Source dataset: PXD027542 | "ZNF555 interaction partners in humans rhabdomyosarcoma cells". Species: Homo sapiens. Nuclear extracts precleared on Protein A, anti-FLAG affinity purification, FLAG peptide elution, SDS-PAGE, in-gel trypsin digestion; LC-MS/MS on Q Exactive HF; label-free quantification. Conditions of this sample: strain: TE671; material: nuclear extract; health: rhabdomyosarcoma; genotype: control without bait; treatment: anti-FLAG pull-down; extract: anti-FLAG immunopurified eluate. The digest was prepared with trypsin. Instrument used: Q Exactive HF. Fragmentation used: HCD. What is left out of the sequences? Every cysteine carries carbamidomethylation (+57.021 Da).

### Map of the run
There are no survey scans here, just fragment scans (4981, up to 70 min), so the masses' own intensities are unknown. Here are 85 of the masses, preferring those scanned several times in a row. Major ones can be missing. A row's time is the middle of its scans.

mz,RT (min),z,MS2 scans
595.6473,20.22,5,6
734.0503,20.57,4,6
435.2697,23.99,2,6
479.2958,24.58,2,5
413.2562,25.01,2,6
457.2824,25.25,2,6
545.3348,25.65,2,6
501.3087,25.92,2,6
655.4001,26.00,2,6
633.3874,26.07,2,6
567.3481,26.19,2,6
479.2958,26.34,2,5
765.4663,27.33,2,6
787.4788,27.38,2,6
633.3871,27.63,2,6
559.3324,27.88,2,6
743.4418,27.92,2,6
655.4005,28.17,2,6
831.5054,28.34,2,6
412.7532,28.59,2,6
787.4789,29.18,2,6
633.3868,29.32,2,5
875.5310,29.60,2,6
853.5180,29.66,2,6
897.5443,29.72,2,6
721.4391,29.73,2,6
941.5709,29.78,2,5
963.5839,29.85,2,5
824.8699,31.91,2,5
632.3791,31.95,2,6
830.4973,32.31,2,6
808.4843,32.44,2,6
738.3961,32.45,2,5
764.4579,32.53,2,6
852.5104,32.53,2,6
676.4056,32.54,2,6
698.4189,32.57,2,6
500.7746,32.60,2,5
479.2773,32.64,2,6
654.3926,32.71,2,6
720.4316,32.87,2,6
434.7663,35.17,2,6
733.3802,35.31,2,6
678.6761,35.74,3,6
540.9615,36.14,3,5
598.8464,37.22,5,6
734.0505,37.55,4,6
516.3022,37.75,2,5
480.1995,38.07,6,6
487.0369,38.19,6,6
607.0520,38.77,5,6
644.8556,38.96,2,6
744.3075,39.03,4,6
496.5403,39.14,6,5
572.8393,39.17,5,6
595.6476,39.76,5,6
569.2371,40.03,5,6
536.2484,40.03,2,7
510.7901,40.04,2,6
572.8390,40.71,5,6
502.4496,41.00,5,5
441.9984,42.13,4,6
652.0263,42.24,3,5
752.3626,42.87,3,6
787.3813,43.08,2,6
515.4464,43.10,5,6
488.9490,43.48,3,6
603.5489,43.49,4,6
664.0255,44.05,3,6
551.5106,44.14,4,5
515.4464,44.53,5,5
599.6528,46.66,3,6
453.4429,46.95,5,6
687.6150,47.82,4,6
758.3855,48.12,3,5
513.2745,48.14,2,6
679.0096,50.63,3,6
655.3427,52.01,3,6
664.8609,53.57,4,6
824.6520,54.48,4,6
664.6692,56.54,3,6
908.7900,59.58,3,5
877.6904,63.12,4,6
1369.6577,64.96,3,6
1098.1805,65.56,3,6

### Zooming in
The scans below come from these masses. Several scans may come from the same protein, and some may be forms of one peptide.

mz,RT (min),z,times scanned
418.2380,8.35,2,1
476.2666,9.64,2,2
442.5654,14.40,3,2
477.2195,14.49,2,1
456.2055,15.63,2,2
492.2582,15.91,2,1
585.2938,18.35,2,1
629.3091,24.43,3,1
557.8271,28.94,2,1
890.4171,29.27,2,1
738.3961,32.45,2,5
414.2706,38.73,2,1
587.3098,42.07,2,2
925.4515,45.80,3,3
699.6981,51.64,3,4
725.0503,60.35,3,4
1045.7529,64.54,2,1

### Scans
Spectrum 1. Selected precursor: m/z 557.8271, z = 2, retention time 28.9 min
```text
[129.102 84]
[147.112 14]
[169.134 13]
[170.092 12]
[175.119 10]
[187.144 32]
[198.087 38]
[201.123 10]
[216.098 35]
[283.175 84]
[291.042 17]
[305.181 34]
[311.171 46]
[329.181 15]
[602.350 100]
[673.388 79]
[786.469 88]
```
Suggested sequence: GGTILAPTVSAK
ID confidence: 99%
Annotation: y1-H2O = 129.102 | y1 = 147.112 | b3-H2O = 198.087 | y2-NH3 = 201.123 | b3 = 216.098 | y3 = 305.181 | b4-H2O = 311.171 | b4 = 329.181 | y6 = 602.350 | y7 = 673.388 | y8 = 786.469

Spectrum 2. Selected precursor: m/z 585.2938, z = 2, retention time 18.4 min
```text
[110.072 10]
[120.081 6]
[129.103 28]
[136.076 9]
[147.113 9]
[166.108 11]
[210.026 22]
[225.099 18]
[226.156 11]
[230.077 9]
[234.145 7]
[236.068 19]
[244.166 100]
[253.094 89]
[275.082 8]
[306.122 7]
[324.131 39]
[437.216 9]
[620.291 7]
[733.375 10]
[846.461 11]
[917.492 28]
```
Suggested sequence: DHALLEEQSK
ID confidence: 99%
Annotation: imm H = 110.072 | y1-H2O = 129.103 | y1 = 147.113 | a2 = 225.099 | y2 = 234.145 | b2 = 253.094 | b3-H2O = 306.122 | b3 = 324.131 | b4 = 437.216 | y5 = 620.291 | y6 = 733.375 | y7 = 846.461 | y8 = 917.492

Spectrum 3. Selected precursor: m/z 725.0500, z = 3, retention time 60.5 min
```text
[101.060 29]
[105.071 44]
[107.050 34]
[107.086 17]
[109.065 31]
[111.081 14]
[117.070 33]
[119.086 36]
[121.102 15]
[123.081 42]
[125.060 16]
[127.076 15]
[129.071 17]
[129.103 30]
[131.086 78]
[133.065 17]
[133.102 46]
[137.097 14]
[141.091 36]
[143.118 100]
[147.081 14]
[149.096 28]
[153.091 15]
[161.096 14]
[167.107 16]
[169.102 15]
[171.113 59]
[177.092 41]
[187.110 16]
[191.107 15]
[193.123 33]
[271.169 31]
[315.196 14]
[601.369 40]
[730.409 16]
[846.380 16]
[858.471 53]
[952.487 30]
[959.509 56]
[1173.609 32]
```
Suggested sequence: GLVSSDELAKDVTGAEALLER
ID confidence: 90%
Annotation: a2 = 143.118 | b2 = 171.113 | y5 = 601.369 | y6 = 730.409 | y8 = 858.471 | y18 2+ = 952.487 | y9 = 959.509 | y11 = 1173.609

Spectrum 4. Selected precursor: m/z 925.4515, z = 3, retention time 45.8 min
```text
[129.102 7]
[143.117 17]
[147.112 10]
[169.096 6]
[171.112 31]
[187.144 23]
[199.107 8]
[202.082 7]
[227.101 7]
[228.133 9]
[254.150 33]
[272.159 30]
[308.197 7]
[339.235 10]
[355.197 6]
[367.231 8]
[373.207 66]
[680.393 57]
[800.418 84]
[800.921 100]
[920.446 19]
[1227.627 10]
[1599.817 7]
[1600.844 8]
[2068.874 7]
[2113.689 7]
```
Suggested sequence: VATLNSEEESDPPTYKDAFPPLPEK
ID confidence: 90%
Annotation: y1-H2O = 129.102 | a2 = 143.117 | y1 = 147.112 | b2 = 171.112 | PT internal = 199.107 | NS internal = 202.082 | PE internal = 227.101 | LN internal = 228.133 | b3-H2O = 254.150 | b3 = 272.159 | PPL internal = 308.197 | y3-H2O = 355.197 | b4-H2O = 367.231 | y3 = 373.207 | y6 = 680.393 | y14 2+ = 800.418 | y14 2+ iso1 = 800.921 | y14 = 1599.817

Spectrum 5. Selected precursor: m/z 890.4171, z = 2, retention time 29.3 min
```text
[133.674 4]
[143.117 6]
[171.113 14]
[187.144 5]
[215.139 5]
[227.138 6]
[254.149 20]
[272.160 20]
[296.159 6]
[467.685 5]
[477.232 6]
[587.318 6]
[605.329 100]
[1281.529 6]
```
Suggested sequence: VATLNSEEESDPPTYK
ID confidence: 90%
Annotation: a2 = 143.117 | b2 = 171.113 | TL-CO internal = 187.144 | TL internal = 215.139 | b3-H2O = 254.149 | b3 = 272.160 | PPT internal = 296.159 | y5-H2O = 587.318 | y5 = 605.329 | y11 = 1281.529

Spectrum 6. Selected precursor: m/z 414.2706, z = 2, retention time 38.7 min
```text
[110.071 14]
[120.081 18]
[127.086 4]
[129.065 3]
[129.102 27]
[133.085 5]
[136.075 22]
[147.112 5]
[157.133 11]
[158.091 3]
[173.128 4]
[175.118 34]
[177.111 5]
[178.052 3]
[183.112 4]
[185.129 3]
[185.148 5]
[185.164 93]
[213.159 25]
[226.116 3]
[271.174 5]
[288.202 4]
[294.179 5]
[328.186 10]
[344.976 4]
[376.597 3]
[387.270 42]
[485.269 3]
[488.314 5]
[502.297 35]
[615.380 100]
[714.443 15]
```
Suggested sequence: LVIDVIR
ID confidence: 98%
Annotation: y1-NH3 = 158.091 | y1 = 175.118 | a2 = 185.164 | b2 = 213.159 | y2-NH3 = 271.174 | y2 = 288.202 | VID internal = 328.186 | y3 = 387.270 | y4-NH3 = 485.269 | y4 = 502.297 | y5 = 615.380 | y6 = 714.443

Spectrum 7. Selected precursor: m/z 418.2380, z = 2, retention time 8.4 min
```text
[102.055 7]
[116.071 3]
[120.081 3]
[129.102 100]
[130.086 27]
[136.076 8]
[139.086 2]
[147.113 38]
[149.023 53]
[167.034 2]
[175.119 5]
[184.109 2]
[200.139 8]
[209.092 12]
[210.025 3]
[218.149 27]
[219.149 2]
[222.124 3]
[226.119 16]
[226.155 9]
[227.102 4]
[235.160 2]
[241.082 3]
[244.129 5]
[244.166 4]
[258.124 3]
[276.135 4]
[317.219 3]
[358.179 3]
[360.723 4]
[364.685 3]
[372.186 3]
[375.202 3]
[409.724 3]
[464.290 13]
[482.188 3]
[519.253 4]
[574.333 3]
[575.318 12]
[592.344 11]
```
Suggested sequence: DKQFVAK
ID confidence: 99%
Annotation: imm F = 120.081 | y1-H2O = 129.102 | y1-NH3 = 130.086 | y1 = 147.113 | y2-H2O = 200.139 | y2 = 218.149 | b2-H2O = 226.119 | b2-NH3 = 227.102 | b2 = 244.129 | QF internal = 276.135 | y3 = 317.219 | y6 2+ = 360.723 | b3 = 372.186 | QFV internal = 375.202 | precursor-NH3 2+ = 409.724 | y4 = 464.290 | b4 = 519.253 | y5-NH3 = 575.318 | y5 = 592.344

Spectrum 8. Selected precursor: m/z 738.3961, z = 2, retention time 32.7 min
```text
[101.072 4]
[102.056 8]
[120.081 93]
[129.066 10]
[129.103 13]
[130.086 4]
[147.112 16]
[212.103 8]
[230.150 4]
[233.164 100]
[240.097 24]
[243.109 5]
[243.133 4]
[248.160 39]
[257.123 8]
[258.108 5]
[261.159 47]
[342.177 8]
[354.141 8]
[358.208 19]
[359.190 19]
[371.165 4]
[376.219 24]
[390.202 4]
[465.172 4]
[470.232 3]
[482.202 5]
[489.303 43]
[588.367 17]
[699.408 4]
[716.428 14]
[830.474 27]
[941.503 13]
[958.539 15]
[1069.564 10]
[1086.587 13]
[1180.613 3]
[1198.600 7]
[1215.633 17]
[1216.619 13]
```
Suggested sequence: FLEQQNQVLQTK
ID confidence: 99%
Annotation: imm Q = 101.072 | imm E = 102.056 | imm F = 120.081 | y1-H2O = 129.103 | y1-NH3 = 130.086 | y1 = 147.112 | y2-H2O = 230.150 | a2 = 233.164 | EQ-H2O internal = 240.097 | QN internal = 243.109 | LE internal = 243.133 | y2 = 248.160 | QQ internal = 257.123 | EQ internal = 258.108 | b2 = 261.159 | NQV internal = 342.177 | y3-H2O = 358.208 | y3-NH3 = 359.190 | QQN internal = 371.165 | y3 = 376.219 | b3 = 390.202 | QNQV internal = 470.232 | y4 = 489.303 | y5 = 588.367 | y6-NH3 = 699.408 | y6 = 716.428 | y7 = 830.474 | y8-NH3 = 941.503 | y8 = 958.539 | y9-NH3 = 1069.564 | y9 = 1086.587 | y10-NH3 = 1198.600 | y10 = 1215.633

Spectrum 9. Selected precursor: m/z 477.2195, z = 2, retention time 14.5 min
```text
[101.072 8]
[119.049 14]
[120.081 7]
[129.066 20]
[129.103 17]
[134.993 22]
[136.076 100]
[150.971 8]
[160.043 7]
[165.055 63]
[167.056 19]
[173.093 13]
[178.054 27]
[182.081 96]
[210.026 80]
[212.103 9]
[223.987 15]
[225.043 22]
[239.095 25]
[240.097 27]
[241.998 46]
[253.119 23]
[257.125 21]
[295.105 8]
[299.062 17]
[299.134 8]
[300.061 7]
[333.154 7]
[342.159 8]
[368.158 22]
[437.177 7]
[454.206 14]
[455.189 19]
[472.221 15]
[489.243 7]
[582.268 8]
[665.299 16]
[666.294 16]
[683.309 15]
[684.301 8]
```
Suggested sequence: QQQSQTAY
ID confidence: 99%
Annotation: a1 = 101.072 | imm Y = 136.076 | TA internal = 173.093 | y1 = 182.081 | b2-NH3 = 240.097 | y2 = 253.119 | b2 = 257.125 | b3-NH3 = 368.158 | b4-H2O = 454.206 | b4-NH3 = 455.189 | b4 = 472.221 | b5-H2O = 582.268 | b6-H2O = 683.309 | b6-NH3 = 684.301

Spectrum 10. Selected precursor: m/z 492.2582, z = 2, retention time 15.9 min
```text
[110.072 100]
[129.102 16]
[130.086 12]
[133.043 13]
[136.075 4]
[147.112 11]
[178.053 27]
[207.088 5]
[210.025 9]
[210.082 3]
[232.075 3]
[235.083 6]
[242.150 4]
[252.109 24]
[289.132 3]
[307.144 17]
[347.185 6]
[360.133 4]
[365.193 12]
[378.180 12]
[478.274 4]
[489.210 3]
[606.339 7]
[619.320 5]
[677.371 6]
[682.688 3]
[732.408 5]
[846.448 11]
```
Suggested sequence: HNLLQACK
ID confidence: 99%
Annotation: imm H = 110.072 | y1-H2O = 129.102 | y1-NH3 = 130.086 | imm C(cam) = 133.043 | y1 = 147.112 | AC internal = 232.075 | b2-NH3 = 235.083 | LQ internal = 242.150 | b2 = 252.109 | y2-H2O = 289.132 | y2 = 307.144 | b3-H2O = 347.185 | QAC internal = 360.133 | b3 = 365.193 | y3 = 378.180 | b4 = 478.274 | y4-NH3 = 489.210 | b5 = 606.339 | y5 = 619.320 | b6 = 677.371 | y6 = 732.408 | y7 = 846.448

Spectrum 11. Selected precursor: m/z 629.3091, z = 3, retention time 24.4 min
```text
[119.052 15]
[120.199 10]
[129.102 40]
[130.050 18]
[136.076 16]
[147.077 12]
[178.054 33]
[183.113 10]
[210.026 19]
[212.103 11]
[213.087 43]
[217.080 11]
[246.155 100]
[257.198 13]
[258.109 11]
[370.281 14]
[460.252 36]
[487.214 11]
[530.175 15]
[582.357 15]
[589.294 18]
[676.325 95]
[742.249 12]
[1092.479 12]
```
Suggested sequence: KKIPDPDSDDVSEVDAR
ID confidence: 99%
Annotation: b2 2+ = 129.102 | PD internal = 213.087 | y2 = 246.155 | b2 = 257.198 | b3 = 370.281 | y4 = 460.252 | PDSDD internal = 530.175 | b5 = 582.357 | y5 = 589.294 | y6 = 676.325 | y10 = 1092.479

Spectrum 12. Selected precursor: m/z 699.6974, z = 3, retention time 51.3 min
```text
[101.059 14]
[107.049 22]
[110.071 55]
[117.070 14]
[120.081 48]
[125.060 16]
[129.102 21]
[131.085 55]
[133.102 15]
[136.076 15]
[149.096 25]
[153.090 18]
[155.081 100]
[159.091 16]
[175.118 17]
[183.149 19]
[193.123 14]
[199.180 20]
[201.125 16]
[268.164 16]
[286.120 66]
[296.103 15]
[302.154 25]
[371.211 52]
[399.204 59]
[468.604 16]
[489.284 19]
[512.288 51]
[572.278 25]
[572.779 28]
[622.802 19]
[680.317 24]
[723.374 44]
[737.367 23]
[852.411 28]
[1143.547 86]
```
Suggested sequence: IPGMLIIDTPGHESFSNLR
ID confidence: 99%
Annotation: imm H = 110.071 | imm F = 120.081 | PG internal = 155.081 | y1 = 175.118 | a2 = 183.149 | b3 = 268.164 | PGM internal = 286.120 | GML internal = 302.154 | a4 = 371.211 | b4 = 399.204 | b5 = 512.288 | y10 2+ = 572.278 | y10 2+ iso1 = 572.779 | y11 2+ = 622.802 | y12 2+ = 680.317 | y6 = 723.374 | y7 = 852.411 | y10 = 1143.547

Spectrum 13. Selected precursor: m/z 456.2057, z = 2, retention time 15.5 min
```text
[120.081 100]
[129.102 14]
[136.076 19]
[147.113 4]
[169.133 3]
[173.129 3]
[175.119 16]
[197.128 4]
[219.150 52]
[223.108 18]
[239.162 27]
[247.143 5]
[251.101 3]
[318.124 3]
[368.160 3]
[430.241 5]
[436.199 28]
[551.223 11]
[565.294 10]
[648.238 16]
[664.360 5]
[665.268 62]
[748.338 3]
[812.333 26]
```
Suggested sequence: VFNDTCR
ID confidence: 99%
Annotation: imm F = 120.081 | y1 = 175.119 | a2 = 219.150 | b2 = 247.143 | y2-NH3 = 318.124 | y3 = 436.199 | y4 = 551.223 | y5-NH3 = 648.238 | y5 = 665.268 | y6 = 812.333

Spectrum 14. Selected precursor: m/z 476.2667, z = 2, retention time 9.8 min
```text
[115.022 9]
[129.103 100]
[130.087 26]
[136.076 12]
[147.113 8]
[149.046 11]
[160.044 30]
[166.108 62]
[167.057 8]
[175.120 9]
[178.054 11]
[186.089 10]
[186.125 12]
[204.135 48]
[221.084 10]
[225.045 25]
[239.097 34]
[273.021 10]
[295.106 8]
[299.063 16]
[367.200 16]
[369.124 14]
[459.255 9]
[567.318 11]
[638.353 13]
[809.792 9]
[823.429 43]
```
Suggested sequence: KGQASLYGK
ID confidence: 99%
Annotation: y1-H2O = 129.103 | y1-NH3 = 130.087 | imm Y = 136.076 | y1 = 147.113 | b2 = 186.125 | y2 = 204.135 | y3 = 367.200 | y5 = 567.318 | y6 = 638.353 | y8 = 823.429

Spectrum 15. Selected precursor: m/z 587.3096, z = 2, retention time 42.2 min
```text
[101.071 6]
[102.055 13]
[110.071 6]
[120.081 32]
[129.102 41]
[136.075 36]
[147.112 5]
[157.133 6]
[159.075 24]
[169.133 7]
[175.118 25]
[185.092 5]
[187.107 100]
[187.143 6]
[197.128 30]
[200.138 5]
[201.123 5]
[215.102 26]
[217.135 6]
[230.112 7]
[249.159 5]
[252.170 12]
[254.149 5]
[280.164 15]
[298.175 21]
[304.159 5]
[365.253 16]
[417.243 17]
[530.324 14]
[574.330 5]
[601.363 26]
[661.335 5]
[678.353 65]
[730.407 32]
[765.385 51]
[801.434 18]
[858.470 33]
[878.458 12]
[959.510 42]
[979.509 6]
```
Compared with scan 3, the neutral mass is about 999.52 Da lighter. The peaks in common include that scan's y5, y6, y8 and y9.
Suggested sequence: DVTGAEALLER
ID confidence: 99%
Annotation: imm E = 102.055 | TG internal = 159.075 | y1 = 175.118 | a2 = 187.107 | VT internal = 201.123 | b2 = 215.102 | TGA internal = 230.112 | y2 = 304.159 | y3 = 417.243 | y4 = 530.324 | y5 = 601.363 | y6 = 730.407 | y7 = 801.434 | y8 = 858.470 | y9 = 959.510

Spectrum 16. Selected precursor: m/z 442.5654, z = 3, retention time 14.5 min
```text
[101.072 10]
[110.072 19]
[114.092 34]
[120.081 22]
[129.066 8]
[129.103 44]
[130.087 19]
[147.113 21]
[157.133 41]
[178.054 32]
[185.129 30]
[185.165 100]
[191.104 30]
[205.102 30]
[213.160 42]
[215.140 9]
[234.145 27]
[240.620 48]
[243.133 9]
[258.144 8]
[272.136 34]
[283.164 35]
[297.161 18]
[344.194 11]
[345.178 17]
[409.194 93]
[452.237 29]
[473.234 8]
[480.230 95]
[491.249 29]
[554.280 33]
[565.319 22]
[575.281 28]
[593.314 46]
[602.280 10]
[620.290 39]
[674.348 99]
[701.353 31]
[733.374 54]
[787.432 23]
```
Against scan 2, this peptide measures about 156.10 Da heavier. Shared peaks include that scan's y1, y2, y5 and y6. Moved by the same mass: scan 2's b2 to 409.194 (b3 here), b3 to 480.230 (b4 here), b4 to 593.314 (b5 here).
Suggested sequence: RDHALLEEQSK
ID confidence: 99%
Annotation: imm Q = 101.072 | imm H = 110.072 | y1-H2O = 129.103 | y1-NH3 = 130.087 | y1 = 147.113 | AL-CO internal = 157.133 | AL internal = 185.129 | b3 2+ = 205.102 | LE-CO internal = 215.140 | y2 = 234.145 | b4 2+ = 240.620 | LE internal = 243.133 | b2 = 272.136 | b5 2+ = 297.161 | y3-H2O = 344.194 | y3-NH3 = 345.178 | b3 = 409.194 | a4 = 452.237 | y4-H2O = 473.234 | b4 = 480.230 | y4 = 491.249 | a5 = 565.319 | b5 = 593.314 | y5-H2O = 602.280 | y5 = 620.290 | y6 = 733.374

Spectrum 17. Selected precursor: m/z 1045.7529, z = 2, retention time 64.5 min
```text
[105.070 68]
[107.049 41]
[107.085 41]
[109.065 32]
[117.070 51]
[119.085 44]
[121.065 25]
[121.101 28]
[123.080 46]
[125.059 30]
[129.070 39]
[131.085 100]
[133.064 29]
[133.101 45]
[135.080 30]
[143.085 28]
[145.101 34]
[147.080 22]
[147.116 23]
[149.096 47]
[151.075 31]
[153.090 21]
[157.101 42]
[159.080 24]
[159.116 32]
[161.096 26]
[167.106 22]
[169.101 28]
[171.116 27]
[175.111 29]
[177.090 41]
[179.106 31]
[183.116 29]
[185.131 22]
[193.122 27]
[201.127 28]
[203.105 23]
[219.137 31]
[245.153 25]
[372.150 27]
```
Suggested sequence: unassigned

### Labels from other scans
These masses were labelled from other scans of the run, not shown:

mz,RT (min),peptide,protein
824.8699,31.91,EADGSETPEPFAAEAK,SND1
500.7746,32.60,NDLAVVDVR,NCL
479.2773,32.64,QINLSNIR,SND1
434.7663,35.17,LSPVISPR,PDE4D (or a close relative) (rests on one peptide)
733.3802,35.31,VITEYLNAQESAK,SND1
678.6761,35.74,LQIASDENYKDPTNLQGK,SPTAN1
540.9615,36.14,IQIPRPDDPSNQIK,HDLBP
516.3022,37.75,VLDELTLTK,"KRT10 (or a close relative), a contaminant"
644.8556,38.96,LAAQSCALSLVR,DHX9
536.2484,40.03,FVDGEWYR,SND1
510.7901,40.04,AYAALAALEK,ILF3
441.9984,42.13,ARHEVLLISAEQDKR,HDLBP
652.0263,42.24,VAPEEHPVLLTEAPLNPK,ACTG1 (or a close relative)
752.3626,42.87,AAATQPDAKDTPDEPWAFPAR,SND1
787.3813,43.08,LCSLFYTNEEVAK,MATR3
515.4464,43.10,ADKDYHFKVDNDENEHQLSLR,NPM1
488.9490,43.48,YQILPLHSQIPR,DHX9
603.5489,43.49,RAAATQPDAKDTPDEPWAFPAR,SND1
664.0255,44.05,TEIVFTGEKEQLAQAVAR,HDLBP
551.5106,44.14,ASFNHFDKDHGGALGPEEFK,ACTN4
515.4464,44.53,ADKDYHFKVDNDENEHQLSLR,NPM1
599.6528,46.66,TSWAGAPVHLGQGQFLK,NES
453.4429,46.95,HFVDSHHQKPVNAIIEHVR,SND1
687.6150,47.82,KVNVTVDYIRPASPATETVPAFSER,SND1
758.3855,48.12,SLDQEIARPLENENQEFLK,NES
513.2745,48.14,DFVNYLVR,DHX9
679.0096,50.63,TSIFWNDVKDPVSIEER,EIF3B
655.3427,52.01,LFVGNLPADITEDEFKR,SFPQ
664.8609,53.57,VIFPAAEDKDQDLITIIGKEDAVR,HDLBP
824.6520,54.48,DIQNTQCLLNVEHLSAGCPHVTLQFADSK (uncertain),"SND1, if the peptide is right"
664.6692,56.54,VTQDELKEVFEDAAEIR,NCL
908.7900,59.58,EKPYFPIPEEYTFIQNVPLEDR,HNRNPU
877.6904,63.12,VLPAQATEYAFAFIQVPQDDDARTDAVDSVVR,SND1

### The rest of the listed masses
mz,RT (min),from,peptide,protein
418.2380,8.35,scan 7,DKQFVAK,SND1
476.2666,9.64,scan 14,KGQASLYGK,SMARCC1
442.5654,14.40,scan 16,RDHALLEEQSK,ACTN4
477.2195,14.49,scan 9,QQQSQTAY,EIF3C (or a close relative)
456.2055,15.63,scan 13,VFNDTCR,LRPPRC
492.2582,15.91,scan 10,HNLLQACK,SMC1A
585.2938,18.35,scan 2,DHALLEEQSK,ACTN4
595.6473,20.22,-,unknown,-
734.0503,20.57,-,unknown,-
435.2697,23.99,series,"likely an ethoxylated polymer, one of a series with steps of C2H4O",-
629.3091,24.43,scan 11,KKIPDPDSDDVSEVDAR,SMARCA4
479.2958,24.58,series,"likely an ethoxylated polymer, one of a series with steps of C2H4O",-
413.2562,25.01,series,"likely an ethoxylated polymer, one of a series with steps of C2H4O",-
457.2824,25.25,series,"likely an ethoxylated polymer, one of a series with steps of C2H4O",-
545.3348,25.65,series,"likely an ethoxylated polymer, one of a series with steps of C2H4O",-
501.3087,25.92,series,"likely an ethoxylated polymer, one of a series with steps of C2H4O",-
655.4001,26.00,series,"likely an ethoxylated polymer, one of a series with steps of C2H4O",-
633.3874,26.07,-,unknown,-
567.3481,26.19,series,"likely an ethoxylated polymer, one of a series with steps of C2H4O",-
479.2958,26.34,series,"likely an ethoxylated polymer, one of a series with steps of C2H4O",-
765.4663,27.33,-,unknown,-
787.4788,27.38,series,"likely an ethoxylated polymer, one of a series with steps of C2H4O",-
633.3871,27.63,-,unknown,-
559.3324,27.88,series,"likely an ethoxylated polymer, one of a series with steps of C2H4O",-
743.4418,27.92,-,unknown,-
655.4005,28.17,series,"likely an ethoxylated polymer, one of a series with steps of C2H4O",-
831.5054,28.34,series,"likely an ethoxylated polymer, one of a series with steps of C2H4O",-
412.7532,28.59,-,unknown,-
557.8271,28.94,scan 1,GGTILAPTVSAK,DDX46
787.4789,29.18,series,"likely an ethoxylated polymer, one of a series with steps of C2H4O",-
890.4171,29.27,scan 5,VATLNSEEESDPPTYK,HDLBP
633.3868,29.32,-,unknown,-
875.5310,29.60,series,"likely an ethoxylated polymer, one of a series with steps of C2H4O",-
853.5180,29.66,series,"likely an ethoxylated polymer, one of a series with steps of C2H4O",-
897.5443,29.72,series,"likely an ethoxylated polymer, one of a series with steps of C2H4O",-
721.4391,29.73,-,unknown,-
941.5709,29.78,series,"likely an ethoxylated polymer, one of a series with steps of C2H4O",-
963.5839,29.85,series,"likely an ethoxylated polymer, one of a series with steps of C2H4O",-
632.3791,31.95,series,"likely an ethoxylated polymer, one of a series with steps of C2H4O",-
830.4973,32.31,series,"likely an ethoxylated polymer, one of a series with steps of C2H4O",-
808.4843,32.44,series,"likely an ethoxylated polymer, one of a series with steps of C2H4O",-
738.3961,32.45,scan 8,FLEQQNQVLQTK,"KRT1 (or a close relative), a contaminant"
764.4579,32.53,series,"likely an ethoxylated polymer, one of a series with steps of C2H4O",-
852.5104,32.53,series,"likely an ethoxylated polymer, one of a series with steps of C2H4O",-
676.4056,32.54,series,"likely an ethoxylated polymer, one of a series with steps of C2H4O",-
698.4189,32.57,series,"likely an ethoxylated polymer, one of a series with steps of C2H4O",-
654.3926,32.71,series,"likely an ethoxylated polymer, one of a series with steps of C2H4O",-
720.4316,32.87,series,"likely an ethoxylated polymer, one of a series with steps of C2H4O",-
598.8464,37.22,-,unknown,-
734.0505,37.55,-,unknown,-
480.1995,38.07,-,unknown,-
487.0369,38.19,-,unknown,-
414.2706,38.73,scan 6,LVIDVIR,SMC1A
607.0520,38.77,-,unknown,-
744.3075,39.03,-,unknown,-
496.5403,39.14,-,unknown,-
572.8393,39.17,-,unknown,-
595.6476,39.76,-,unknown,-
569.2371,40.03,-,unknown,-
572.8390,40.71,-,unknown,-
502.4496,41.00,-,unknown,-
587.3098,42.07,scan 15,DVTGAEALLER,SPTAN1
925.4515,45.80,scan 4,VATLNSEEESDPPTYKDAFPPLPEK,HDLBP
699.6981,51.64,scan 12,IPGMLIIDTPGHESFSNLR,EIF5B
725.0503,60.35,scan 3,GLVSSDELAKDVTGAEALLER,SPTAN1
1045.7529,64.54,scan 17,unknown,-
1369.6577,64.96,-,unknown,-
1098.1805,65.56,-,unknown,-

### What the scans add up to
- Scans 2 and 16: 2 peptides of Alpha-actinin-4 (ACTN4, O43707). These scans cover residues 633-643 of its 911 residues.
- Scans 3 and 15: 2 peptides of Spectrin alpha chain, non-erythrocytic 1 (SPTAN1, Q13813). These scans cover residues 1360-1380 of its 2472 residues.
- Scans 4 and 5: 2 peptides of Vigilin (HDLBP, Q00341). These scans cover residues 26-50 of its 1268 residues.
- Scans 6 and 10: 2 peptides of Structural maintenance of chromosomes protein 1A (SMC1A, Q14683). These scans cover residues 593-599 and 927-934 of its 1233 residues.